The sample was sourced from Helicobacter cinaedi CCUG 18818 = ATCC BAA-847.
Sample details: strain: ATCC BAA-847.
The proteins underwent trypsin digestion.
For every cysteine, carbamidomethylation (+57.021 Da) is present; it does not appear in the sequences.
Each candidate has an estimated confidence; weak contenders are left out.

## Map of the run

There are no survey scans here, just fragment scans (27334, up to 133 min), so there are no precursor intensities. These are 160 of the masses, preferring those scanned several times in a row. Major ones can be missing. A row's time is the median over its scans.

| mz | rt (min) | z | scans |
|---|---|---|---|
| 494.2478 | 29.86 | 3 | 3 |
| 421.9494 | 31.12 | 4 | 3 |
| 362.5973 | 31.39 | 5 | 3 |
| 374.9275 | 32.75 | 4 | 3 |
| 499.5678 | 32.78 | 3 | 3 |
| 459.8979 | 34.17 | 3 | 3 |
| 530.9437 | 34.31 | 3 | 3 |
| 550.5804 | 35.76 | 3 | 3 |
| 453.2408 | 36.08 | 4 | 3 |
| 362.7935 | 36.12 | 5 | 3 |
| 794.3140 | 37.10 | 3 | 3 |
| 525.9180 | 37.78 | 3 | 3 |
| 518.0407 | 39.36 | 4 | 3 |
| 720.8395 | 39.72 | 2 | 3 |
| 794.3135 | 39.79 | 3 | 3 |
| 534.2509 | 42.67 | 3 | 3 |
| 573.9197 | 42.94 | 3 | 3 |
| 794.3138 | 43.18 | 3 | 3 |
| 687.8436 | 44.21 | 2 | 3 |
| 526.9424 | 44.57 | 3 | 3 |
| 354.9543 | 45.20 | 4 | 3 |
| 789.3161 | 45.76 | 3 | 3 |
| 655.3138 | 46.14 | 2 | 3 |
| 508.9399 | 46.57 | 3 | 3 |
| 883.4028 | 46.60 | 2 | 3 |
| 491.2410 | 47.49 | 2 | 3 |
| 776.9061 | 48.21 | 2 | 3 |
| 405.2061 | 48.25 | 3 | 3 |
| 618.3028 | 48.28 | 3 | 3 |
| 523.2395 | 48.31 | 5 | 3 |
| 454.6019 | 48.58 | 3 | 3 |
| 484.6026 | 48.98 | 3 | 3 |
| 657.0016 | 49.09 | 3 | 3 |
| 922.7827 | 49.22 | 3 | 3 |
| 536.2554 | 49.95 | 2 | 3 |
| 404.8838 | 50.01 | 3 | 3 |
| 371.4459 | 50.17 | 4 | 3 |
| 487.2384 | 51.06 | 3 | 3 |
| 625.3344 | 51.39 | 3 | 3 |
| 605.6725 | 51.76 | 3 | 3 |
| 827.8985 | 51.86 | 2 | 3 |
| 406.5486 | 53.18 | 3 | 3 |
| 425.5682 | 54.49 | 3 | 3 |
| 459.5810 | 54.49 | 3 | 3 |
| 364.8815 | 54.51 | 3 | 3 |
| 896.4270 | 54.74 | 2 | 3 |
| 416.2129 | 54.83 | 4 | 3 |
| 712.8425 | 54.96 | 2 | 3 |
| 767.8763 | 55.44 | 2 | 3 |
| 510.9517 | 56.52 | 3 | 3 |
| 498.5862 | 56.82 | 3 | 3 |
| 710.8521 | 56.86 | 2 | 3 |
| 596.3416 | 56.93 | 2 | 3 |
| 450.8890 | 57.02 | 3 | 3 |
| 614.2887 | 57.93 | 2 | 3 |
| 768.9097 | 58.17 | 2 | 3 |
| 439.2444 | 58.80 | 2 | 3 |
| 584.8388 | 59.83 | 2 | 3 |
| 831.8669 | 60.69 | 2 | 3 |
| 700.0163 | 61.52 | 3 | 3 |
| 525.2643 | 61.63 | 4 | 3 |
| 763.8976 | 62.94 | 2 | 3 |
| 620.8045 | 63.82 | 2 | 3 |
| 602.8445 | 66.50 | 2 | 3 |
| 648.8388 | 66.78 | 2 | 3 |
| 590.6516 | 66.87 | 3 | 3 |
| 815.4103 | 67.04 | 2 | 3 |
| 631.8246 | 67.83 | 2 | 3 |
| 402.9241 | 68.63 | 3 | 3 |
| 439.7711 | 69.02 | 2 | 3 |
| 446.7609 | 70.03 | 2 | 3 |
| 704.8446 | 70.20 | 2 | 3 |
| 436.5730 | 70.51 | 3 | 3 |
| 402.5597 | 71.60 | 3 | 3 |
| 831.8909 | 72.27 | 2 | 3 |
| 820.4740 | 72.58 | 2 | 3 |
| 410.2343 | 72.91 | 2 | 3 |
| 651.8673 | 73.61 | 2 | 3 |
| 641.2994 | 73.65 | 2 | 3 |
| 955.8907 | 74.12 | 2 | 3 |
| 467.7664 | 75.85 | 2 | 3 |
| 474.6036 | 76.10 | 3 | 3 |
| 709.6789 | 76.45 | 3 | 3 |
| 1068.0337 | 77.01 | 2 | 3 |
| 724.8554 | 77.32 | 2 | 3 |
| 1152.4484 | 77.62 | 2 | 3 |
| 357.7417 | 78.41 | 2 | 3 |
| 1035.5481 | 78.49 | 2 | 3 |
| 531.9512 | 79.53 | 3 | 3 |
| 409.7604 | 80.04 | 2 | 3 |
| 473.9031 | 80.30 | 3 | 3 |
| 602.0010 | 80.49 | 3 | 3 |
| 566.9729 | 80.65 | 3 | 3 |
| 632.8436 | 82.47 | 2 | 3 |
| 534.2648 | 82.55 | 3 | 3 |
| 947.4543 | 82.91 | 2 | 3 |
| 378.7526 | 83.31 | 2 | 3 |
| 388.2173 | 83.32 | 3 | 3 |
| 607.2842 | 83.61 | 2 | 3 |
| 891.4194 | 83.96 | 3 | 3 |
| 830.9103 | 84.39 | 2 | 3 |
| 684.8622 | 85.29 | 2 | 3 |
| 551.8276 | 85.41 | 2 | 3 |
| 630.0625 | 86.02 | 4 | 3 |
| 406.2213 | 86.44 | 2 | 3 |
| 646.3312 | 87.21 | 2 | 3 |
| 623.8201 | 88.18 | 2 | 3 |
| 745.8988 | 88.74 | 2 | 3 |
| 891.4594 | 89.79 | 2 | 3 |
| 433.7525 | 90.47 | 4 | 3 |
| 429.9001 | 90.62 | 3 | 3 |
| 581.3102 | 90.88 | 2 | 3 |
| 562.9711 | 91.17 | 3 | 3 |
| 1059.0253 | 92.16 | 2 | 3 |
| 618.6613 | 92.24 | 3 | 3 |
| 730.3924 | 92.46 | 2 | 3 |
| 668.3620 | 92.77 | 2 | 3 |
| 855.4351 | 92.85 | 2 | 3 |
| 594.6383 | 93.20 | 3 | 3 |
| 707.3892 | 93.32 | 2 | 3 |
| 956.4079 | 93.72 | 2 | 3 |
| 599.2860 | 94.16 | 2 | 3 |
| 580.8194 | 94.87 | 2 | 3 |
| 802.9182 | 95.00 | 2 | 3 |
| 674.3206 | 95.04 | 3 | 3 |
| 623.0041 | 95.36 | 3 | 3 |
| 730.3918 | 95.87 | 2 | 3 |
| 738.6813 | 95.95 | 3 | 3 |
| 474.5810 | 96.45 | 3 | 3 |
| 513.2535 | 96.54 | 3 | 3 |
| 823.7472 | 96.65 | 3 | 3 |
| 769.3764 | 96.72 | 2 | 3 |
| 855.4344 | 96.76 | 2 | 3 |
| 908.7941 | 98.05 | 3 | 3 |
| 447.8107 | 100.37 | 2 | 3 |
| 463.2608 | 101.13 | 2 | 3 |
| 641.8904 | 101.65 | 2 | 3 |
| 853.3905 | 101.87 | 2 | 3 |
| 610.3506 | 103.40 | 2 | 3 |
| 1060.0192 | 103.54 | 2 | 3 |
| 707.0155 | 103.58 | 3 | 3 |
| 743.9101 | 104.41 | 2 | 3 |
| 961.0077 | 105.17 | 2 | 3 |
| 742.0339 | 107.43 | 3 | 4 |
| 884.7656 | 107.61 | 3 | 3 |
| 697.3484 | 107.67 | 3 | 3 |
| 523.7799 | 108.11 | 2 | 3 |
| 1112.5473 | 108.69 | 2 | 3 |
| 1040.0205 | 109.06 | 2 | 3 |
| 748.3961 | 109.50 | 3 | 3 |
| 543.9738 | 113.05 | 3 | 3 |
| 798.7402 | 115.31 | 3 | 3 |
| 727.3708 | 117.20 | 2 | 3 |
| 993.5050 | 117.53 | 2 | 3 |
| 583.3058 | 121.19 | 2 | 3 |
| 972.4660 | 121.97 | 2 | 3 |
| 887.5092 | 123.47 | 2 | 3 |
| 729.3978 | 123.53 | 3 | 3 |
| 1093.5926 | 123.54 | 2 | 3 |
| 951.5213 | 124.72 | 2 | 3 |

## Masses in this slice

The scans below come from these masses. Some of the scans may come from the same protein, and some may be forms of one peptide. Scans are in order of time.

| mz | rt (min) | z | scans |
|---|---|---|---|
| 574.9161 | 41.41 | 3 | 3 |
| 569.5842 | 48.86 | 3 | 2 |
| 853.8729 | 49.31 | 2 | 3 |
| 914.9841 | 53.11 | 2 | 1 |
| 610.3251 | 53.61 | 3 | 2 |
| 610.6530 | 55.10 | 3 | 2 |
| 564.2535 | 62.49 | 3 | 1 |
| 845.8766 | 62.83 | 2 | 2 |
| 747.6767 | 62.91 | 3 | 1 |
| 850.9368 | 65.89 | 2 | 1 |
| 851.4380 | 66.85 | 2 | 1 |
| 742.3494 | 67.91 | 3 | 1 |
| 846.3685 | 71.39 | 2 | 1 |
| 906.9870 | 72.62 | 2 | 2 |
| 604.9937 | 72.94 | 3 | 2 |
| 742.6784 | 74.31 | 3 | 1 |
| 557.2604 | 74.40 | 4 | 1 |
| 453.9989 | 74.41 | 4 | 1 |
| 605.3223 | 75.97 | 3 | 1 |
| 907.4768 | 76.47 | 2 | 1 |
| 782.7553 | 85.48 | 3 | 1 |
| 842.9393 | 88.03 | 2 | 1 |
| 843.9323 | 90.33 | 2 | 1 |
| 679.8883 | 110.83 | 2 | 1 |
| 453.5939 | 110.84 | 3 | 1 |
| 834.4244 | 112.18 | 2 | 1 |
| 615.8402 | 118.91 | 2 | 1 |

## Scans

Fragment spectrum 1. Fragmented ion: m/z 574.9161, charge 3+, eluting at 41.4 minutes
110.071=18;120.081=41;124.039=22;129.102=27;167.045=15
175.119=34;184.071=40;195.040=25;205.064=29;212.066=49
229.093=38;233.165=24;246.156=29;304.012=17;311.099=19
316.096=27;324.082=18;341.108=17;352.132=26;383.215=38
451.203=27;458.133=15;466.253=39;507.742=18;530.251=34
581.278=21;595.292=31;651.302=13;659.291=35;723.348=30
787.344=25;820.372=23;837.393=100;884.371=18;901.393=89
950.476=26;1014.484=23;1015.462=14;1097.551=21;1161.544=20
Peptide: NNEGM[Oxidation]FINQEM[Oxidation]HAR
Conf.: 99%
From: PPIC-type PPIASE domain protein (HCCG_01073, A0ABN0BAC2)
Fragment assignments: 110.071 imm. H, 120.081 imm. F, 175.119 y1, 205.064 internal-GM[Oxidation], 212.066 b2-17, 229.093 b2, 246.156 y2, 341.108 b3-17, 352.132 internal-GM[Oxidation]F, 383.215 y3, 451.203 y7^2, 466.253 y4-64, 507.742 y8^2, 530.251 y4, 581.278 y9^2, 595.292 y5-64, 659.291 y5, 723.348 y6-64, 787.344 y6, 837.393 y7-64, 884.371 y7-17, 901.393 y7, 950.476 y8-64, 1014.484 y8, 1097.551 y9-64, 1161.544 y9

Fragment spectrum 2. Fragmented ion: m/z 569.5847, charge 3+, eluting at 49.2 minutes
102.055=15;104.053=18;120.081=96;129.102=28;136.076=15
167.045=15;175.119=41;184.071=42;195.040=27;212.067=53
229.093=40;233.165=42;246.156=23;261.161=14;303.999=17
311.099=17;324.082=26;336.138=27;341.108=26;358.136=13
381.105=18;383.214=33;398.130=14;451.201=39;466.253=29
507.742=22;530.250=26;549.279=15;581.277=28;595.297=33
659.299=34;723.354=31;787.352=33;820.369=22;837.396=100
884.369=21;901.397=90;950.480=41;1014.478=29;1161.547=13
Compared with scan 1, this peptide measures about 15.99 Da lighter. The peaks in common include that scan's y5, y6, y7, y7^2, y8, y8^2, y9 and y9^2.
Peptide: NNEGMFINQEM[Oxidation]HAR
Conf.: 99%
From: PPIC-type PPIASE domain protein (HCCG_01073, A0ABN0BAC2)
Fragment assignments: 102.055 imm. E, 104.053 imm. M, 120.081 imm. F, 175.119 y1, 212.067 b2-17, 229.093 b2, 233.165 internal-FI-28, 246.156 y2, 261.161 internal-FI, 336.138 internal-GMF, 341.108 b3-17, 358.136 b3, 383.214 y3, 398.130 b4-17, 451.201 y7^2, 466.253 y4-64, 507.742 y8^2, 530.250 y4, 549.279 y9-64^2, 581.277 y9^2, 595.297 y5-64, 659.299 y5, 723.354 y6-64, 787.352 y6, 837.396 y7-64, 884.369 y7-17, 901.397 y7, 950.480 y8-64, 1014.478 y8, 1161.547 y9

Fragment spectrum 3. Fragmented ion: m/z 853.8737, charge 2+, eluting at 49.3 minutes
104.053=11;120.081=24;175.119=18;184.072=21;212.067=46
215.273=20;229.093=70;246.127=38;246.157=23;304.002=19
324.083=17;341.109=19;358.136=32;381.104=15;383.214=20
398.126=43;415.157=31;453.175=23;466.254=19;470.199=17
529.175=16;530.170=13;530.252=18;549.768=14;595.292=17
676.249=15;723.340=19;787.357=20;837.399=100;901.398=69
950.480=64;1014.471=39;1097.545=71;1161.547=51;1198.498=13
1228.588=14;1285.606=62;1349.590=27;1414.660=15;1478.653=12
Same neutral mass as scan 2, at another charge and at about the same time. The peaks in common include scan 2's y1, y2, y3, y4, y6, y7, y8 and y9.
Peptide: NNEGMFINQEM[Oxidation]HAR
Conf.: 99%
From: PPIC-type PPIASE domain protein (HCCG_01073, A0ABN0BAC2)
Fragment assignments: 104.053 imm. M, 120.081 imm. F, 175.119 y1, 212.067 b2-17, 229.093 b2, 246.157 y2, 341.109 b3-17, 358.136 b3, 383.214 y3, 398.126 b4-17, 415.157 b4, 466.254 y4-64, 529.175 b5-17, 530.252 y4, 595.292 y5-64, 676.249 b6-17, 787.357 y6, 837.399 y7-64, 901.398 y7, 950.480 y8-64, 1014.471 y8, 1097.545 y9-64, 1161.547 y9, 1228.588 y10-64, 1285.606 y11-64, 1349.590 y11, 1414.660 y12-64, 1478.653 y12

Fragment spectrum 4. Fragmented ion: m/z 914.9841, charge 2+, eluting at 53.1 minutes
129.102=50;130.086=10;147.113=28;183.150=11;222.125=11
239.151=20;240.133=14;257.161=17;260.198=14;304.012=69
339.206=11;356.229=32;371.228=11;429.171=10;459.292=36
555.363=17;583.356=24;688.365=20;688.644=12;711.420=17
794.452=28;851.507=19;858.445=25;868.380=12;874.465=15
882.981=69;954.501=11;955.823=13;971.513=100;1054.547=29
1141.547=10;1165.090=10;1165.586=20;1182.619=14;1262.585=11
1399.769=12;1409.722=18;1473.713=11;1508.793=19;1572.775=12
Peptide: KQVGGIQM[Oxidation]PSVNDAQIK
Conf.: 99%
From: PPIC-type PPIASE domain protein (HCCG_01073, A0ABN0BAC2)
Fragment assignments: 129.102 y1-18, 130.086 y1-17, 147.113 y1, 239.151 b2-18, 240.133 b2-17, 257.161 b2, 260.198 y2, 339.206 b3-17, 356.229 b3, 371.228 y3-17, 429.171 internal-NDAQ, 459.292 y4, 555.363 a6, 583.356 b6, 688.365 y6, 711.420 b7, 794.452 b8-64, 858.445 b8, 874.465 y8, 882.981 parent-64^2, 954.501 y9-17, 971.513 y9, 1054.547 y10-64, 1182.619 y11-64, 1473.713 y14, 1572.775 y15

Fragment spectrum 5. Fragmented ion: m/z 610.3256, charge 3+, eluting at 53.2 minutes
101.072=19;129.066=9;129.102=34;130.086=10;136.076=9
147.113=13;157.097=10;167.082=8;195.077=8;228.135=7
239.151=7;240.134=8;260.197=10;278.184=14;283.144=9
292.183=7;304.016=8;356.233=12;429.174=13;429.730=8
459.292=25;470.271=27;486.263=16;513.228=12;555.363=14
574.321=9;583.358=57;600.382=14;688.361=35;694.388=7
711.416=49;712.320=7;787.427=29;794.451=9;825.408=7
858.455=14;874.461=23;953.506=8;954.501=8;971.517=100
The same neutral mass as scan 4, at another charge and at about the same time. Recurring here: that scan's b7, b8, y1, y2, y4, y6, y8 and y9.
Peptide: KQVGGIQM[Oxidation]PSVNDAQIK
Conf.: 99%
From: PPIC-type PPIASE domain protein (HCCG_01073, A0ABN0BAC2)
Fragment assignments: 101.072 imm. Q, 129.102 y1-18, 130.086 y1-17, 147.113 y1, 157.097 internal-VG, 228.135 internal-QV, 239.151 b2-18, 240.134 b2-17, 260.197 y2, 292.183 b6^2, 356.233 b3, 429.174 internal-NDAQ, 429.730 b8^2, 459.292 y4, 470.271 b5, 486.263 y9^2, 513.228 internal-PSVND, 555.363 a6, 574.321 y5, 583.358 b6, 688.361 y6, 694.388 b7-17, 711.416 b7, 787.427 y7, 794.451 b8-64, 858.455 b8, 874.461 y8, 953.506 y9-18, 954.501 y9-17, 971.517 y9

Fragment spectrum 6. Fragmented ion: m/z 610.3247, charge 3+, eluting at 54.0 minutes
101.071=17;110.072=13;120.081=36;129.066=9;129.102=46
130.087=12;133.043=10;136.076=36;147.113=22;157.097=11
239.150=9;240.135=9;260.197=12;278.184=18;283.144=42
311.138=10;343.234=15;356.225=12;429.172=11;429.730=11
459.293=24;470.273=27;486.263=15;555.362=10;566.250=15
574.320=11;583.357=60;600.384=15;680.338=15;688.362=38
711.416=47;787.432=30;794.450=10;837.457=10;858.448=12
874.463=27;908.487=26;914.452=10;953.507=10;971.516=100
Same neutral mass as scan 4, in a different charge state. The peaks in common include scan 4's b7, b8, y1, y2, y4, y6, y8 and y9.
Peptide: KQVGGIQM[Oxidation]PSVNDAQIK
Conf.: 99%
From: PPIC-type PPIASE domain protein (HCCG_01073, A0ABN0BAC2)
Fragment assignments: 101.071 imm. Q, 120.081 b2-18^2, 129.102 y1-18, 130.087 y1-17, 147.113 y1, 157.097 internal-VG, 239.150 b2-18, 240.135 b2-17, 260.197 y2, 429.172 internal-NDAQ, 429.730 b8^2, 459.293 y4, 470.273 b5, 486.263 y9^2, 555.362 a6, 574.320 y5, 583.357 b6, 688.362 y6, 711.416 b7, 787.432 y7, 794.450 b8-64, 858.448 b8, 874.463 y8, 953.507 y9-18, 971.516 y9

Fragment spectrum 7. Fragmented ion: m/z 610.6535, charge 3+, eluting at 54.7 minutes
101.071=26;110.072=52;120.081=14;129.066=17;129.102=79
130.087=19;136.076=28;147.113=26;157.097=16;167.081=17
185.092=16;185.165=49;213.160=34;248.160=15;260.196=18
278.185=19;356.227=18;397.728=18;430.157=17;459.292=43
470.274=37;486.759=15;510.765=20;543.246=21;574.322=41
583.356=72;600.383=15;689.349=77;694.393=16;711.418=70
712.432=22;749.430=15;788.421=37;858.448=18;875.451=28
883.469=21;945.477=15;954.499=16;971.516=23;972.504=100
Compared with scan 5, this peptide measures about 0.98 Da heavier. Shared peaks include that scan's b5, b6, b7, b8, y1, y2, y4 and y5. Shifted by that mass, divided by the ion's charge: scan 5's y6 to 689.349, y7 to 788.421, y8 to 875.451, y9 to 972.504, y9^2 to 486.759.
Peptide: KQVGGIQM[Oxidation]PSVN[Deamidated]DAQIK
Conf.: 99%
From: PPIC-type PPIASE domain protein (HCCG_01073, A0ABN0BAC2)
Fragment assignments: 101.071 imm. Q, 120.081 b2-18^2, 129.102 y1-18, 130.087 y1-17, 147.113 y1, 157.097 internal-VG, 167.081 internal-PS-18, 185.092 internal-PS, 260.196 y2, 356.227 b3, 430.157 internal-N[Deamidated]DAQ, 459.292 y4, 470.274 b5, 486.759 y9^2, 574.322 y5, 583.356 b6, 689.349 y6, 694.393 b7-17, 711.418 b7, 788.421 y7, 858.448 b8, 875.451 y8, 954.499 y9-18, 972.504 y9

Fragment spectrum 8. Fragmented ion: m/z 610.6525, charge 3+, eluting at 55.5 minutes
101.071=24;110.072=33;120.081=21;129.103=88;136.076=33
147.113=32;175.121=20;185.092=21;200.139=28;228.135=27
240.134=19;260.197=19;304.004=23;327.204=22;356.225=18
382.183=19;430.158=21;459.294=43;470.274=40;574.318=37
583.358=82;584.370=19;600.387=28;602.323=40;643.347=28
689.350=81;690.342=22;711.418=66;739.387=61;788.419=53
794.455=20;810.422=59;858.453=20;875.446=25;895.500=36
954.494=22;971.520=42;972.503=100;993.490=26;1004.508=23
Same precursor as scan 7. Shared peaks include scan 7's y1, y2, y4, y5, y6, y7, y8 and y9.
Peptide: KQVGGIQM[Oxidation]PSVN[Deamidated]DAQIK
Conf.: 99%
From: PPIC-type PPIASE domain protein (HCCG_01073, A0ABN0BAC2)
Fragment assignments: 101.071 imm. Q, 120.081 b2-18^2, 129.103 y1-18, 147.113 y1, 185.092 internal-PS, 200.139 internal-QV-28, 228.135 internal-QV, 240.134 b2-17, 260.197 y2, 327.204 internal-VGGI, 356.225 b3, 430.158 internal-N[Deamidated]DAQ, 459.294 y4, 470.274 b5, 574.318 y5, 583.358 b6, 689.350 y6, 711.418 b7, 788.419 y7, 794.455 b8-64, 858.453 b8, 875.446 y8, 954.494 y9-18, 972.503 y9

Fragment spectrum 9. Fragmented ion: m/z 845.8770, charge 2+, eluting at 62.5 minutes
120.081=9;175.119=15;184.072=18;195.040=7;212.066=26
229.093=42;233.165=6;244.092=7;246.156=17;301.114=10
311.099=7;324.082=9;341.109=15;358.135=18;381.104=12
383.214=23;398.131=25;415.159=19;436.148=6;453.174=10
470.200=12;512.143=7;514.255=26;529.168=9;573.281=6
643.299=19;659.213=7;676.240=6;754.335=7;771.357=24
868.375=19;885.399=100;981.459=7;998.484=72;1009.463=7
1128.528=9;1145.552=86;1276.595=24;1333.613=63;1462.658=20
Relative to scan 2, the neutral mass is about 15.99 Da lighter. Recurring here: that scan's b2, b3, y1, y2 and y3. Moved by the same mass: scan 2's y4 to 514.255, y5 to 643.299, y6 to 771.357, y7 to 885.399, y8 to 998.484.
Peptide: NNEGMFINQEMHAR
Conf.: 99%
From: PPIC-type PPIASE domain protein (HCCG_01073, A0ABN0BAC2)
Fragment assignments: 120.081 imm. F, 175.119 y1, 212.066 b2-17, 229.093 b2, 244.092 internal-NE, 246.156 y2, 301.114 internal-NEG, 341.109 b3-17, 358.135 b3, 383.214 y3, 398.131 b4-17, 415.159 b4, 514.255 y4, 529.168 b5-17, 573.281 y9^2, 643.299 y5, 676.240 b6-17, 754.335 y6-17, 771.357 y6, 868.375 y7-17, 885.399 y7, 981.459 y8-17, 998.484 y8, 1128.528 y9-17, 1145.552 y9, 1276.595 y10, 1333.613 y11, 1462.658 y12

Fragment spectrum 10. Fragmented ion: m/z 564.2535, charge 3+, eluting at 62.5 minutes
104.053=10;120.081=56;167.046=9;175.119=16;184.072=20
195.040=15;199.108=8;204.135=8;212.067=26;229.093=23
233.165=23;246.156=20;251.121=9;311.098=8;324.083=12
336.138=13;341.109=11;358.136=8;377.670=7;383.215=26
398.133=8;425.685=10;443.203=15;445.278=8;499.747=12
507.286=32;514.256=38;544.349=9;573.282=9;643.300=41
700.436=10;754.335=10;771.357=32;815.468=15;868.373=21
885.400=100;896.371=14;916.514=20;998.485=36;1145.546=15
The same neutral mass as scan 9, at another charge and at about the same time. The peaks in common include scan 9's y3, y4, y5, y6, y7, y8, y9 and y9^2.
Peptide: NNEGMFINQEMHAR
Conf.: 99%
From: PPIC-type PPIASE domain protein (HCCG_01073, A0ABN0BAC2)
Fragment assignments: 104.053 imm. M, 120.081 imm. F, 175.119 y1, 212.067 b2-17, 229.093 b2, 246.156 y2, 336.138 internal-GMF, 341.109 b3-17, 358.136 b3, 377.670 y6-17^2, 383.215 y3, 398.133 b4-17, 443.203 y7^2, 499.747 y8^2, 514.256 y4, 573.282 y9^2, 643.300 y5, 754.335 y6-17, 771.357 y6, 868.373 y7-17, 885.400 y7, 998.485 y8, 1145.546 y9
Likely also present: IPTDGVVLQGK (2+), giving 204.135 y2, 445.278 y4, 544.349 y5, 700.436 y7, 815.468 y8, 916.514 y9

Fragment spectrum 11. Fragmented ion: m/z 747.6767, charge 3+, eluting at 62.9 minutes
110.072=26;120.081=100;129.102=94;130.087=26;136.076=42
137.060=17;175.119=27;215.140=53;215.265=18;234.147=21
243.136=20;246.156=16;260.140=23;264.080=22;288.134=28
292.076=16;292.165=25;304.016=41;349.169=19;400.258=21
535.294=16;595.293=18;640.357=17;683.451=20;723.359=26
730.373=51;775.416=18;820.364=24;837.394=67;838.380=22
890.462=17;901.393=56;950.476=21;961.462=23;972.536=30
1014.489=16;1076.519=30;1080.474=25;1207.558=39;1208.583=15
Peptide: EIYKNN[Deamidated]EGMFINQEM[Oxidation]HAR
Conf.: 30%
Other candidates: EIYKN[Deamidated]NEGMFINQEM[Oxidation]HAR, 25%; something unlisted, 45%
From: PPIC-type PPIASE domain protein (HCCG_01073, A0ABN0BAC2), if the peptide is right
Fragment assignments, taking the likeliest candidate: 110.072 imm. H, 120.081 imm. F, 136.076 imm. Y, 175.119 y1, 215.140 a2, 243.136 b2, 246.156 y2, 723.359 y6-64, 901.393 y7, 1014.489 y8, 1080.474 b9

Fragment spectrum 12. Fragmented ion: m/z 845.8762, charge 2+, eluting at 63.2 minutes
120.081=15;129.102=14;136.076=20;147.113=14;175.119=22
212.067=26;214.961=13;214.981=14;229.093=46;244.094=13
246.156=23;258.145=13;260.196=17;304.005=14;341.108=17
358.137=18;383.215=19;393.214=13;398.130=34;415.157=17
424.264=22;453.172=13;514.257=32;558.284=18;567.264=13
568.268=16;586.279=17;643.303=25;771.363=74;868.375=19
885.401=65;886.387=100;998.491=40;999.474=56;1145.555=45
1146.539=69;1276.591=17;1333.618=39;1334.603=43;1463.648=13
The same neutral mass as scan 10, in a different charge state. Recurring here: that scan's y2, y3, y4, y5, y6, y7, y8 and y9.
Peptide: NNEGMFINQEMHAR
Conf.: 99%
From: PPIC-type PPIASE domain protein (HCCG_01073, A0ABN0BAC2)
Fragment assignments: 120.081 imm. F, 175.119 y1, 212.067 b2-17, 229.093 b2, 244.094 internal-NE, 246.156 y2, 341.108 b3-17, 358.137 b3, 383.215 y3, 398.130 b4-17, 415.157 b4, 514.257 y4, 643.303 y5, 771.363 y6, 868.375 y7-17, 885.401 y7, 998.491 y8, 1145.555 y9, 1276.591 y10, 1333.618 y11

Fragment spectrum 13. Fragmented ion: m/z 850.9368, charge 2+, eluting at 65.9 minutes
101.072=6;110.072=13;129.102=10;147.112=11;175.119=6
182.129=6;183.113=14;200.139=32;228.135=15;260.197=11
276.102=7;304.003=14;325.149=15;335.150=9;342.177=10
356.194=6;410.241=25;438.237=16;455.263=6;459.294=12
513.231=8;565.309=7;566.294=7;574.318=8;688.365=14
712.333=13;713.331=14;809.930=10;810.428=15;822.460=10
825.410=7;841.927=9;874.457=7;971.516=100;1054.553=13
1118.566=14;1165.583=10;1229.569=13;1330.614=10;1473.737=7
Relative to scan 6, the neutral mass is about 128.09 Da lighter. Recurring here: scan 6's y1, y2, y4, y5, y6, y8 and y9. Shifted by that mass: that scan's b5 to 342.177 (b4 here), b6 to 455.263 (b5 here).
Peptide: QVGGIQM[Oxidation]PSVNDAQIK
Conf.: 99%
From: PPIC-type PPIASE domain protein (HCCG_01073, A0ABN0BAC2)
Fragment assignments: 101.072 a1, 129.102 y1-18, 147.112 y1, 200.139 a2, 228.135 b2, 260.197 y2, 276.102 internal-QM[Oxidation], 325.149 b4-17, 342.177 b4, 356.194 internal-GGIQ, 438.237 b5-17, 455.263 b5, 459.294 y4, 513.231 internal-PSVND, 565.309 b6-18, 566.294 b6-17, 574.318 y5, 688.365 y6, 713.331 b7-17, 841.927 parent-18^2, 874.457 y8, 971.516 y9, 1054.553 y10-64, 1118.566 y10, 1473.737 y14

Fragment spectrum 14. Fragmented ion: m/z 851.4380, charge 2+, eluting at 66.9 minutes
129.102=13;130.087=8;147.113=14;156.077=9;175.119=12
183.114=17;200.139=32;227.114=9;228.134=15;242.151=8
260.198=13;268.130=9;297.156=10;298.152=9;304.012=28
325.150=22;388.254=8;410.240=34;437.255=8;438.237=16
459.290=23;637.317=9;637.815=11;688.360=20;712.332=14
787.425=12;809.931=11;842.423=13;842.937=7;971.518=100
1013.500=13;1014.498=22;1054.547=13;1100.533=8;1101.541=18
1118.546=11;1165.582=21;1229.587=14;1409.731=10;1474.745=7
Peptide: QVGGIQM[Oxidation]PSVNDAQIK with an M+1 precursor
Conf.: 99%
From: PPIC-type PPIASE domain protein (HCCG_01073, A0ABN0BAC2)
Fragment assignments: 129.102 y1-18, 130.087 y1-17, 147.113 y1, 200.139 a2, 228.134 b2, 242.151 internal-IQ, 260.198 y2, 268.130 b3-17, 325.150 b4-17, 388.254 y3, 437.255 b5-18, 438.237 b5-17, 459.290 y4, 688.360 y6, 712.332 b7-18, 787.425 y7, 842.423 parent-17^2, 971.518 y9, 1013.500 b10, 1014.498 b10 isotope, 1054.547 y10-64, 1100.533 y10-18, 1101.541 y10-17, 1118.546 y10, 1229.587 y11-17, 1409.731 y14-64

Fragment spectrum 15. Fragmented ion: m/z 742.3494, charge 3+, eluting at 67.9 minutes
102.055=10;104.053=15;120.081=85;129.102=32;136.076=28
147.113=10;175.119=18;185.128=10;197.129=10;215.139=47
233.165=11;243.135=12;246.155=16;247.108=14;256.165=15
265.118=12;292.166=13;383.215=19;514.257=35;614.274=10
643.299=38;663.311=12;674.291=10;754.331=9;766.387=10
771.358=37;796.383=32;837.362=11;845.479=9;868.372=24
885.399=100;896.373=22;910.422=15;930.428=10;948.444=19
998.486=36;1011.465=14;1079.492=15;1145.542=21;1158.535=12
Peptide: EIYKNNEGMFINQEMHAR with an M+1 precursor
Conf.: 99%
From: PPIC-type PPIASE domain protein (HCCG_01073, A0ABN0BAC2)
Fragment assignments: 102.055 a1, 104.053 imm. M, 120.081 imm. F, 136.076 imm. Y, 175.119 y1, 215.139 a2, 243.135 b2, 246.155 y2, 292.166 internal-YK, 383.215 y3, 514.257 y4, 643.299 y5, 754.331 y6-17, 771.358 y6, 837.362 y14-17^2, 868.372 y7-17, 885.399 y7, 930.428 b8-18, 948.444 b8, 998.486 y8, 1079.492 b9, 1145.542 y9

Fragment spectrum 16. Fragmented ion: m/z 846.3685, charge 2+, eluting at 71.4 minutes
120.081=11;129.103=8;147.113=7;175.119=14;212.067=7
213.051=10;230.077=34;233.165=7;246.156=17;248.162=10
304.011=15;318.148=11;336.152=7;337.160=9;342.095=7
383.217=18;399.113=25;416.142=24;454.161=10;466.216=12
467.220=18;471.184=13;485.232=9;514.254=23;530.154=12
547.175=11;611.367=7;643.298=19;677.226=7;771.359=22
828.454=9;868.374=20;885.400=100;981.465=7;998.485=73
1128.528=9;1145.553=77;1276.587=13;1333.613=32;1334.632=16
Relative to scan 9, this peptide measures about 0.98 Da heavier. Recurring here: scan 9's y4, y5, y6, y7, y8, y9, y10 and y11. Moved by the same mass: scan 9's b2 to 230.077, b4 to 416.142.
Peptide: NN[Deamidated]EGMFINQEMHAR
Conf.: 95%
From: PPIC-type PPIASE domain protein (HCCG_01073, A0ABN0BAC2)
Fragment assignments: 120.081 imm. F, 175.119 y1, 212.067 b2-18, 213.051 b2-17, 230.077 b2, 246.156 y2, 342.095 b3-17, 383.217 y3, 399.113 b4-17, 416.142 b4, 485.232 internal-INQE, 514.254 y4, 530.154 b5-17, 643.298 y5, 677.226 b6-17, 771.359 y6, 868.374 y7-17, 885.400 y7, 981.465 y8-17, 998.485 y8, 1128.528 y9-17, 1145.553 y9, 1276.587 y10, 1333.613 y11

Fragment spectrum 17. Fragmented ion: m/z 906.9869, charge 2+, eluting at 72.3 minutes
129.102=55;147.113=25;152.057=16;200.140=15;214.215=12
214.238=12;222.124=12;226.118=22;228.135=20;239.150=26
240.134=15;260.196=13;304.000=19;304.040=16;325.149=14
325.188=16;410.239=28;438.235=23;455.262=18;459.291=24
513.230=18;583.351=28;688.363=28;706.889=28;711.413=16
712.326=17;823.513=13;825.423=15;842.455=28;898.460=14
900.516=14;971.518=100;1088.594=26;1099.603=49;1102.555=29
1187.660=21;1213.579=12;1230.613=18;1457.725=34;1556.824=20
Against scan 6, this peptide measures about 15.99 Da lighter. The peaks in common include that scan's b6, b7, y1, y2, y4, y6 and y9. Moved by the same mass: that scan's b8 to 842.455.
Peptide: KQVGGIQMPSVNDAQIK
Conf.: 99%
From: PPIC-type PPIASE domain protein (HCCG_01073, A0ABN0BAC2)
Fragment assignments: 129.102 y1-18, 147.113 y1, 200.140 internal-QV-28, 228.135 internal-QV, 239.150 b2-18, 240.134 b2-17, 260.196 y2, 459.291 y4, 513.230 internal-PSVND, 583.351 b6, 688.363 y6, 711.413 b7, 825.423 b8-17, 842.455 b8, 898.460 parent-17^2, 971.518 y9, 1102.555 y10, 1213.579 y11-17, 1230.613 y11, 1457.725 y14, 1556.824 y15

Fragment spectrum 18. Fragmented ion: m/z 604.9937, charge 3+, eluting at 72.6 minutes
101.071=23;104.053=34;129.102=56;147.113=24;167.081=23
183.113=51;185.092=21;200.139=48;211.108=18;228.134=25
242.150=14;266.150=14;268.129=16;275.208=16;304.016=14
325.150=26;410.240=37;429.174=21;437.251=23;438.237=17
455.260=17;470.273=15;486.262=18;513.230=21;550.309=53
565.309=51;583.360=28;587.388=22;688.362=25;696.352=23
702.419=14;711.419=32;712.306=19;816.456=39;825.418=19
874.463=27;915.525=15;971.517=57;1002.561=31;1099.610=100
Same neutral mass and time as scan 17, whose b6, b7, y6 and y9 recur. So it is probably the same peptide, though this scan can't settle it alone.
Peptide: no confident match

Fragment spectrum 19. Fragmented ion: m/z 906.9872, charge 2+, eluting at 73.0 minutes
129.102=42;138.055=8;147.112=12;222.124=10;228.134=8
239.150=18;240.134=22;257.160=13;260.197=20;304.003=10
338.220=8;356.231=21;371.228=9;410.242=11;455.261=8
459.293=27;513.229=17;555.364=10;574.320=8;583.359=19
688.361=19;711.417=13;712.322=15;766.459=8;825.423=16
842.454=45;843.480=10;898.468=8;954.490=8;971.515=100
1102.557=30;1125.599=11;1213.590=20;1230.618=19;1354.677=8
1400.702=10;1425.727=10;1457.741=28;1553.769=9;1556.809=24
Same precursor as scan 17. The peaks in common include that scan's y2, y4, y6, y9, y10, y11, y14 and y15.
Peptide: KQVGGIQMPSVNDAQIK
Conf.: 99%
From: PPIC-type PPIASE domain protein (HCCG_01073, A0ABN0BAC2)
Fragment assignments: 129.102 y1-18, 147.112 y1, 228.134 internal-QV, 239.150 b2-18, 240.134 b2-17, 257.160 b2, 260.197 y2, 338.220 b3-18, 356.231 b3, 371.228 y3-17, 459.293 y4, 513.229 internal-PSVND, 555.364 a6, 574.320 y5, 583.359 b6, 688.361 y6, 711.417 b7, 825.423 b8-17, 842.454 b8, 898.468 parent-17^2, 954.490 y9-17, 971.515 y9, 1102.557 y10, 1125.599 b11, 1213.590 y11-17, 1230.618 y11, 1354.677 b13, 1425.727 b14, 1457.741 y14, 1553.769 b15, 1556.809 y15

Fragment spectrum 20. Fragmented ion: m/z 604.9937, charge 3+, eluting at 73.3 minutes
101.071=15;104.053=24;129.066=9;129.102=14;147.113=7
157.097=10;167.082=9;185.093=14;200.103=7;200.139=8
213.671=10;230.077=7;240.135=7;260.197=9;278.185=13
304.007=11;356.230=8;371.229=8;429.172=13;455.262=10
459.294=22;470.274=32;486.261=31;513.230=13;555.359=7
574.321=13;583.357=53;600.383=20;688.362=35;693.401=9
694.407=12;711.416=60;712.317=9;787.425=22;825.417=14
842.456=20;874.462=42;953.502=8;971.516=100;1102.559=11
The same neutral mass as scan 17, at another charge. Shared peaks include that scan's b7, b8, y1, y2, y4, y6, y9 and y10.
Peptide: KQVGGIQMPSVNDAQIK
Conf.: 99%
From: PPIC-type PPIASE domain protein (HCCG_01073, A0ABN0BAC2)
Fragment assignments: 101.071 imm. Q, 104.053 imm. M, 129.102 y1-18, 147.113 y1, 157.097 internal-VG, 167.082 internal-PS-18, 185.093 internal-PS, 200.103 internal-AQ, 230.077 internal-ND, 240.135 b2-17, 260.197 y2, 356.230 b3, 371.229 y3-17, 429.172 internal-NDAQ, 459.294 y4, 470.274 b5, 486.261 y9^2, 513.230 internal-PSVND, 555.359 a6, 574.321 y5, 583.357 b6, 688.362 y6, 693.401 b7-18, 711.416 b7, 787.425 y7, 842.456 b8, 874.462 y8, 953.502 y9-18, 971.516 y9, 1102.559 y10

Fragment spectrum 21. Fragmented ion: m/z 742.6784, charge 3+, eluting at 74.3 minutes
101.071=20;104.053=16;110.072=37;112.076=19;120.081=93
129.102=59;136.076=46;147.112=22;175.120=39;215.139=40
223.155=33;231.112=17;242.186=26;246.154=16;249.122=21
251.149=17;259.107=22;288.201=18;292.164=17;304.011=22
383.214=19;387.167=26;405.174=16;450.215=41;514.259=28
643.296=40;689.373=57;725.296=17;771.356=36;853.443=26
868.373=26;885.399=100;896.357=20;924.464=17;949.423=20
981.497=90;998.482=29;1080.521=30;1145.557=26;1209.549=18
Peptide: EIYKNN[Deamidated]EGMFINQEMHAR with an M+1 precursor
Conf.: 45%
Other candidates: EIYKN[Deamidated]NEGMFINQEMHAR with an M+1 precursor, 40%
From: PPIC-type PPIASE domain protein (HCCG_01073, A0ABN0BAC2)
Fragment assignments, taking the likeliest candidate: 101.071 imm. Q, 104.053 imm. M, 110.072 imm. H, 120.081 imm. F, 136.076 imm. Y, 175.120 y1, 215.139 a2, 246.154 y2, 249.122 y4-17^2, 292.164 internal-YK, 383.214 y3, 514.259 y4, 643.296 y5, 771.356 y6, 868.373 y7-17, 885.399 y7, 949.423 b8, 998.482 y8, 1145.557 y9

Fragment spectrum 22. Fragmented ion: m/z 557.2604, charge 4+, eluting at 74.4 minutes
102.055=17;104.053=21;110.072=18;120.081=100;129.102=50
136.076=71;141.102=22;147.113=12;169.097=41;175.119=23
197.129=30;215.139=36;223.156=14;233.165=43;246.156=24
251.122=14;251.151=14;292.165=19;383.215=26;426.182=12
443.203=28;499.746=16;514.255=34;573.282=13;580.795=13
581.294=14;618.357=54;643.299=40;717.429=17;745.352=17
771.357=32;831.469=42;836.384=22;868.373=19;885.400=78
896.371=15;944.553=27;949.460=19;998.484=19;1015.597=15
Peptide: EIYKNN[Deamidated]EGMFINQEMHAR with an M+1 precursor
Conf.: 45%
Other candidates: EIYKN[Deamidated]NEGMFINQEMHAR with an M+1 precursor, 40%
From: PPIC-type PPIASE domain protein (HCCG_01073, A0ABN0BAC2)
Fragment assignments, taking the likeliest candidate: 102.055 a1, 104.053 imm. M, 110.072 imm. H, 120.081 imm. F, 136.076 imm. Y, 175.119 y1, 215.139 a2, 246.156 y2, 292.165 internal-YK, 383.215 y3, 443.203 y7^2, 499.746 y8^2, 514.255 y4, 573.282 y9^2, 643.299 y5, 745.352 b6-18, 771.357 y6, 868.373 y7-17, 885.400 y7, 998.484 y8

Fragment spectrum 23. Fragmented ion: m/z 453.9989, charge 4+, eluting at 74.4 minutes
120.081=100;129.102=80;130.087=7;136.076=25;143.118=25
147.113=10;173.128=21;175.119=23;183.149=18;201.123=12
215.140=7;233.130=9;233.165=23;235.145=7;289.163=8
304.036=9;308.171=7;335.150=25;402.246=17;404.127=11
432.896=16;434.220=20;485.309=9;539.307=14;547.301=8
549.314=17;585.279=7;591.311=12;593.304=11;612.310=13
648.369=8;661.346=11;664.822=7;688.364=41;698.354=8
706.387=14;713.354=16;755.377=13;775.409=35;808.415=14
Peptide: KQVGGIQMPSVNDAQIK
Conf.: 60%
Other candidates: something unlisted, 40%
From: PPIC-type PPIASE domain protein (HCCG_01073, A0ABN0BAC2), if the peptide is right
Fragment assignments: 120.081 b2-18^2, 129.102 y1-18, 130.087 y1-17, 147.113 y1, 688.364 y6, 713.354 b14^2

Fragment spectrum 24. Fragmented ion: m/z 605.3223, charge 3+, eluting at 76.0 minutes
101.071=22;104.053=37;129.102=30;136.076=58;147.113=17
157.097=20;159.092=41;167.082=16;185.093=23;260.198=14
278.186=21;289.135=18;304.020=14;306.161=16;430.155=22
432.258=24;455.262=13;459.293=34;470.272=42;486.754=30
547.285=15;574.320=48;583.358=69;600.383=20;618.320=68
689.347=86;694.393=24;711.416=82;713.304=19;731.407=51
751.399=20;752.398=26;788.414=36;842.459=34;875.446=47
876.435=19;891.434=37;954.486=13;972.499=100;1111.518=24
Compared with scan 19, the neutral mass is about 0.99 Da heavier. Shared peaks include that scan's b6, b7, b8, y1, y2, y4 and y5. Moved by the same mass: scan 19's y6 to 689.347, y9 to 972.499.
Peptide: KQVGGIQMPSVN[Deamidated]DAQIK
Conf.: 99%
From: PPIC-type PPIASE domain protein (HCCG_01073, A0ABN0BAC2)
Fragment assignments: 101.071 imm. Q, 104.053 imm. M, 129.102 y1-18, 147.113 y1, 157.097 internal-VG, 167.082 internal-PS-18, 185.093 internal-PS, 260.198 y2, 430.155 internal-N[Deamidated]DAQ, 459.293 y4, 470.272 b5, 486.754 y9^2, 574.320 y5, 583.358 b6, 689.347 y6, 694.393 b7-17, 711.416 b7, 788.414 y7, 842.459 b8, 875.446 y8, 954.486 y9-18, 972.499 y9

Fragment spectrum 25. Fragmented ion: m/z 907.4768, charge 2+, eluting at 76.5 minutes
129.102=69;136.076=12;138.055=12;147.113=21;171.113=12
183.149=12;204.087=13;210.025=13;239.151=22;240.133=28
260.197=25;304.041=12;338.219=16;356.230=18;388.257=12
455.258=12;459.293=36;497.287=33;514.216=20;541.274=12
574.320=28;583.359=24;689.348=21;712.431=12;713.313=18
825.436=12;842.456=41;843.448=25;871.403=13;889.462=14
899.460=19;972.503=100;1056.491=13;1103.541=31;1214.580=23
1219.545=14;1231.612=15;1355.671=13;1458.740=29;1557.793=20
Same neutral mass as scan 24, at another charge and at about the same time. Recurring here: that scan's b6, b8, y1, y2, y4, y5, y6 and y9.
Peptide: KQVGGIQMPSVN[Deamidated]DAQIK
Conf.: 99%
From: PPIC-type PPIASE domain protein (HCCG_01073, A0ABN0BAC2)
Fragment assignments: 129.102 y1-18, 147.113 y1, 171.113 internal-GI, 239.151 b2-18, 240.133 b2-17, 260.197 y2, 338.219 b3-18, 356.230 b3, 388.257 y3, 459.293 y4, 514.216 internal-PSVN[Deamidated]D, 574.320 y5, 583.359 b6, 689.348 y6, 825.436 b8-17, 842.456 b8, 972.503 y9, 1103.541 y10, 1214.580 y11-17, 1231.612 y11, 1355.671 b13, 1458.740 y14, 1557.793 y15

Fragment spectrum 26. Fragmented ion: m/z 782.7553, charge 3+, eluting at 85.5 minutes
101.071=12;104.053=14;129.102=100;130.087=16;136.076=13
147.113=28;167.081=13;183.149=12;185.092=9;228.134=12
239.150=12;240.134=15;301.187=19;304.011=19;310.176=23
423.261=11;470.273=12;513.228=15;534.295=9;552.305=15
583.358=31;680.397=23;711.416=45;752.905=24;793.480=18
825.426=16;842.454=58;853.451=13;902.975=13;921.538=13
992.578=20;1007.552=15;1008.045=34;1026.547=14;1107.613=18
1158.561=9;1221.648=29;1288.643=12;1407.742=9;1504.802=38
Compared with scan 19, the neutral mass is about 533.28 Da heavier. Recurring here: scan 19's b6, b7, b8 and y1. Shifted by that mass: scan 19's y2 to 793.480 (y6 here), y4 to 992.578 (y8 here), y5 to 1107.613 (y9 here), y6 to 1221.648 (y10 here), y9 to 1504.802 (y13 here).
Peptide: KQVGGIQMPSVNDAQIKEIYK
Conf.: 99%
From: PPIC-type PPIASE domain protein (HCCG_01073, A0ABN0BAC2)
Fragment assignments: 101.071 imm. Q, 104.053 imm. M, 129.102 y1-18, 130.087 y1-17, 136.076 imm. Y, 147.113 y1, 167.081 internal-PS-18, 185.092 internal-PS, 228.134 internal-QV, 239.150 b2-18, 240.134 b2-17, 310.176 y2, 423.261 y3, 470.273 b5, 513.228 internal-PSVND, 534.295 y4-18, 552.305 y4, 583.358 b6, 680.397 y5, 711.416 b7, 752.905 y13^2, 793.480 y6, 825.426 b8-17, 842.454 b8, 921.538 y7, 992.578 y8, 1026.547 b10, 1107.613 y9, 1221.648 y10, 1407.742 y12, 1504.802 y13

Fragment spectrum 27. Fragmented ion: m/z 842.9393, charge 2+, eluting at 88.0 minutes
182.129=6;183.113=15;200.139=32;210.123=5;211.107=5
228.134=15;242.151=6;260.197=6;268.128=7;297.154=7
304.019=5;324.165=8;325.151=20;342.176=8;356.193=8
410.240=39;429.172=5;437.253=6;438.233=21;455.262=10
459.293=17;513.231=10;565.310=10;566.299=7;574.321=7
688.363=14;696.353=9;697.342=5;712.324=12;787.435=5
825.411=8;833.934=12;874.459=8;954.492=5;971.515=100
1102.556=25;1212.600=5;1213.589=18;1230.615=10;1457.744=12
Against scan 13, this peptide measures about 15.99 Da lighter. Shared peaks include that scan's b4, b5, y2, y4, y5, y6, y8 and y9. Shifted by that mass: scan 13's y10 to 1102.556, y14 to 1457.744.
Peptide: QVGGIQMPSVNDAQIK
Conf.: 99%
From: PPIC-type PPIASE domain protein (HCCG_01073, A0ABN0BAC2)
Fragment assignments: 200.139 a2, 210.123 b2-18, 211.107 b2-17, 228.134 b2, 242.151 internal-IQ, 260.197 y2, 268.128 b3-17, 324.165 b4-18, 325.151 b4-17, 342.176 b4, 356.193 internal-GGIQ, 429.172 internal-NDAQ, 437.253 b5-18, 438.233 b5-17, 455.262 b5, 459.293 y4, 513.231 internal-PSVND, 565.310 b6-18, 566.299 b6-17, 574.321 y5, 688.363 y6, 696.353 b7-18, 787.435 y7, 833.934 parent-18^2, 874.459 y8, 954.492 y9-17, 971.515 y9, 1102.556 y10, 1212.600 y11-18, 1213.589 y11-17, 1230.615 y11, 1457.744 y14

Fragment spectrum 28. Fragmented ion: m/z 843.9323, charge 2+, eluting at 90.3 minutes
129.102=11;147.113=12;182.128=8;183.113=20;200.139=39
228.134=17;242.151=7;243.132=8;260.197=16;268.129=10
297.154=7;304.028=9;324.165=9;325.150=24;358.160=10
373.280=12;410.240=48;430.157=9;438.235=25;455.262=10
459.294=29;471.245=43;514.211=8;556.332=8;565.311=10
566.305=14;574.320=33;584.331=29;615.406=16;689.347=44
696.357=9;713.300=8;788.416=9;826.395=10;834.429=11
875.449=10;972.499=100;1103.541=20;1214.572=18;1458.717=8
Peptide: QVGGIQMPSVN[Deamidated]DAQIK with an M+1 precursor
Conf.: 90%
From: PPIC-type PPIASE domain protein (HCCG_01073, A0ABN0BAC2)
Fragment assignments: 129.102 y1-18, 147.113 y1, 200.139 a2, 228.134 b2, 242.151 internal-IQ, 260.197 y2, 268.129 b3-17, 324.165 b4-18, 325.150 b4-17, 430.157 internal-N[Deamidated]DAQ, 455.262 b5, 459.294 y4, 514.211 internal-PSVN[Deamidated]D, 565.311 b6-18, 574.320 y5, 689.347 y6, 696.357 b7-18, 788.416 y7, 834.429 parent-18^2, 875.449 y8, 972.499 y9, 1103.541 y10, 1214.572 y11-17, 1458.717 y14

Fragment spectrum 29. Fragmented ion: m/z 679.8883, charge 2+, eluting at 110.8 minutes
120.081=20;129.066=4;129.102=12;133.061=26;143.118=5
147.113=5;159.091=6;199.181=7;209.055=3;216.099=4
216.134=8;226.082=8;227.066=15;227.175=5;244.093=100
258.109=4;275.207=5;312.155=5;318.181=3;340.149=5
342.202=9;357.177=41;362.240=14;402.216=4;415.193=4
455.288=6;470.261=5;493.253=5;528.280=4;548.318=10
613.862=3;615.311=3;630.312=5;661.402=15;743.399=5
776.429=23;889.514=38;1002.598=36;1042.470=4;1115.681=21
Peptide: DQLLIDLWSKK
Conf.: 99%
From: PPIC-type PPIASE domain protein (HCCG_01073, A0ABN0BAC2)
Fragment assignments: 129.102 y1-18, 147.113 y1, 159.091 imm. W, 199.181 internal-LL-28, 216.099 a2, 216.134 internal-SK, 226.082 b2-18, 227.066 b2-17, 227.175 internal-LL, 244.093 b2, 275.207 y2, 340.149 b3-17, 342.202 internal-LID, 357.177 b3, 362.240 y3, 402.216 internal-WSK, 455.288 internal-LLID, 470.261 b4, 528.280 internal-IDLW, 548.318 y4, 613.862 y10-17^2, 661.402 y5, 776.429 y6, 889.514 y7, 1002.598 y8, 1115.681 y9

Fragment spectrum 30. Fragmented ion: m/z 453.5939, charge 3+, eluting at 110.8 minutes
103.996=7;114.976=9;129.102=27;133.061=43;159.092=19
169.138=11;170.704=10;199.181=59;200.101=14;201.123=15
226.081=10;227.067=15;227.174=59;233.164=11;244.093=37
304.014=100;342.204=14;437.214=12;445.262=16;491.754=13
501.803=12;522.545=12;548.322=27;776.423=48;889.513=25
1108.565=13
Same neutral mass as scan 29, at another charge and at about the same time. The peaks in common include scan 29's b2, y4, y6 and y7.
Peptide: DQLLIDLWSKK
Conf.: 99%
From: PPIC-type PPIASE domain protein (HCCG_01073, A0ABN0BAC2)
Fragment assignments: 129.102 y1-18, 159.092 imm. W, 226.081 b2-18, 227.067 b2-17, 244.093 b2, 342.204 internal-LID, 445.262 y7^2, 501.803 y8^2, 548.322 y4, 776.423 y6, 889.513 y7

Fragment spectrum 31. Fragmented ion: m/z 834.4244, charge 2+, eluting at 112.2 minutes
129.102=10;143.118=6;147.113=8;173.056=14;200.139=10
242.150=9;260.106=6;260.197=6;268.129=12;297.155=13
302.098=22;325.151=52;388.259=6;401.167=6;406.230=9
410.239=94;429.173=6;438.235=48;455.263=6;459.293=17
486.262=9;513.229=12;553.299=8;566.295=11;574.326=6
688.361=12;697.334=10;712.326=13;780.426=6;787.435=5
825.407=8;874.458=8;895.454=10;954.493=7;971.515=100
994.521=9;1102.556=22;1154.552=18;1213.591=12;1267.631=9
Against scan 27, this peptide measures about 17.03 Da lighter. Recurring here: scan 27's y2, y4, y6, y7, y8, y9 and y10. Moved by the same mass: scan 27's b4 to 325.151, b5 to 438.235.
Peptide: [Gln->pyro-Glu]-QVGGIQMPSVNDAQIK
Conf.: 99%
From: PPIC-type PPIASE domain protein (HCCG_01073, A0ABN0BAC2)
Fragment assignments: 129.102 y1-18, 147.113 y1, 242.150 internal-IQ, 260.106 internal-QM, 260.197 y2, 268.129 b3, 297.155 a4, 325.151 b4, 388.259 y3, 410.239 a5, 429.173 internal-NDAQ, 438.235 b5, 459.293 y4, 486.262 y9^2, 513.229 internal-PSVND, 566.295 b6, 688.361 y6, 697.334 b7, 787.435 y7, 874.458 y8, 954.493 y9-17, 971.515 y9, 1102.556 y10, 1213.591 y11-17

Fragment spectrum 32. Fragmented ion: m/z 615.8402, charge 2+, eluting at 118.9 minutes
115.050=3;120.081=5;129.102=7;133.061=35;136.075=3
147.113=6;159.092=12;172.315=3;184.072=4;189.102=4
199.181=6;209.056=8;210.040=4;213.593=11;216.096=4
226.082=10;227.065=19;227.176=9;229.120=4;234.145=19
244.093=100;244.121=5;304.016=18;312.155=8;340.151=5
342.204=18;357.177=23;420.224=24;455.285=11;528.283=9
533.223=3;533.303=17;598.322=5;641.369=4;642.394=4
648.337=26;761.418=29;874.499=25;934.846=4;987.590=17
Relative to scan 30, this peptide measures about 128.09 Da lighter. Recurring here: scan 30's b2. Moved by the same mass: that scan's y4 to 420.224 (y3 here), y6 to 648.337 (y5 here), y7 to 761.418 (y6 here).
Peptide: DQLLIDLWSK
Conf.: 99%
From: PPIC-type PPIASE domain protein (HCCG_01073, A0ABN0BAC2)
Fragment assignments: 129.102 y1-18, 147.113 y1, 159.092 imm. W, 199.181 internal-LL-28, 216.096 a2, 226.082 b2-18, 227.065 b2-17, 227.176 internal-LL, 229.120 internal-ID, 234.145 y2, 244.093 b2, 340.151 b3-17, 342.204 internal-LID, 357.177 b3, 420.224 y3, 455.285 internal-LLID, 528.283 internal-IDLW, 533.303 y4, 648.337 y5, 761.418 y6, 874.499 y7, 987.590 y8

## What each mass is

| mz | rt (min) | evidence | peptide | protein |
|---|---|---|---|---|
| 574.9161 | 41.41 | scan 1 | NNEGM[Oxidation]FINQEM[Oxidation]HAR | PPIC-type PPIASE domain protein (A0ABN0BAC2) |
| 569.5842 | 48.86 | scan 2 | NNEGMFINQEM[Oxidation]HAR | PPIC-type PPIASE domain protein (A0ABN0BAC2) |
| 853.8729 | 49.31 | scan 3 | NNEGMFINQEM[Oxidation]HAR | PPIC-type PPIASE domain protein (A0ABN0BAC2) |
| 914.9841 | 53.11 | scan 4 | KQVGGIQM[Oxidation]PSVNDAQIK | PPIC-type PPIASE domain protein (A0ABN0BAC2) |
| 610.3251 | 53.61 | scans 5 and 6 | KQVGGIQM[Oxidation]PSVNDAQIK | PPIC-type PPIASE domain protein (A0ABN0BAC2) |
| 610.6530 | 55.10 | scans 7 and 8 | KQVGGIQM[Oxidation]PSVN[Deamidated]DAQIK | PPIC-type PPIASE domain protein (A0ABN0BAC2) |
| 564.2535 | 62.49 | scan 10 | NNEGMFINQEMHAR | PPIC-type PPIASE domain protein (A0ABN0BAC2) |
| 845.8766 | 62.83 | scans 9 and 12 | NNEGMFINQEMHAR | PPIC-type PPIASE domain protein (A0ABN0BAC2) |
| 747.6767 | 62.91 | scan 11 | EIYKNN[Deamidated]EGMFINQEM[Oxidation]HAR (only a guess) | PPIC-type PPIASE domain protein (A0ABN0BAC2), if the peptide is right |
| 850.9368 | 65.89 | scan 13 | QVGGIQM[Oxidation]PSVNDAQIK | PPIC-type PPIASE domain protein (A0ABN0BAC2) |
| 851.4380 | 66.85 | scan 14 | QVGGIQM[Oxidation]PSVNDAQIK with an M+1 precursor | PPIC-type PPIASE domain protein (A0ABN0BAC2) |
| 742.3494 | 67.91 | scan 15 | EIYKNNEGMFINQEMHAR with an M+1 precursor | PPIC-type PPIASE domain protein (A0ABN0BAC2) |
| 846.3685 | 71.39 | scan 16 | NN[Deamidated]EGMFINQEMHAR | PPIC-type PPIASE domain protein (A0ABN0BAC2) |
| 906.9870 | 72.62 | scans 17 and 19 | KQVGGIQMPSVNDAQIK | PPIC-type PPIASE domain protein (A0ABN0BAC2) |
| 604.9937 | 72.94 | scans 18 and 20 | KQVGGIQMPSVNDAQIK | PPIC-type PPIASE domain protein (A0ABN0BAC2) |
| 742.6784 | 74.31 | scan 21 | EIYKNN[Deamidated]EGMFINQEMHAR with an M+1 precursor (uncertain) | PPIC-type PPIASE domain protein (A0ABN0BAC2) |
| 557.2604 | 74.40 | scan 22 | EIYKNN[Deamidated]EGMFINQEMHAR with an M+1 precursor (uncertain) | PPIC-type PPIASE domain protein (A0ABN0BAC2) |
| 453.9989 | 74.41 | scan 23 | KQVGGIQMPSVNDAQIK (uncertain) | PPIC-type PPIASE domain protein (A0ABN0BAC2), if the peptide is right |
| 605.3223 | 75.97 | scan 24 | KQVGGIQMPSVN[Deamidated]DAQIK | PPIC-type PPIASE domain protein (A0ABN0BAC2) |
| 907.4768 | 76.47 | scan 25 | KQVGGIQMPSVN[Deamidated]DAQIK | PPIC-type PPIASE domain protein (A0ABN0BAC2) |
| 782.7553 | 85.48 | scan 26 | KQVGGIQMPSVNDAQIKEIYK | PPIC-type PPIASE domain protein (A0ABN0BAC2) |
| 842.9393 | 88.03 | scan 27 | QVGGIQMPSVNDAQIK | PPIC-type PPIASE domain protein (A0ABN0BAC2) |
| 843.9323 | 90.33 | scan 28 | QVGGIQMPSVN[Deamidated]DAQIK with an M+1 precursor | PPIC-type PPIASE domain protein (A0ABN0BAC2) |
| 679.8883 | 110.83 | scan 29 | DQLLIDLWSKK | PPIC-type PPIASE domain protein (A0ABN0BAC2) |
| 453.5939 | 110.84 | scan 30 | DQLLIDLWSKK | PPIC-type PPIASE domain protein (A0ABN0BAC2) |
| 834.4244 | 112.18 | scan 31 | [Gln->pyro-Glu]-QVGGIQMPSVNDAQIK | PPIC-type PPIASE domain protein (A0ABN0BAC2) |
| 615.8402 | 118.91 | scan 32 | DQLLIDLWSK | PPIC-type PPIASE domain protein (A0ABN0BAC2) |

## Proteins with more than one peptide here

- Scans 1, 2, 3, 4, 5, 6, 7, 8, 9, 10, 12, 13, 14, 15, 16, 17, 19, 20, 21, 22, 24, 25, 26, 27, 28, 29, 30, 31 and 32: 7 peptides of PPIC-type PPIASE domain protein (HCCG_01073, A0ABN0BAC2). These scans cover residues 114-158 of its 296 residues. Scans 11 and 23 may belong here too.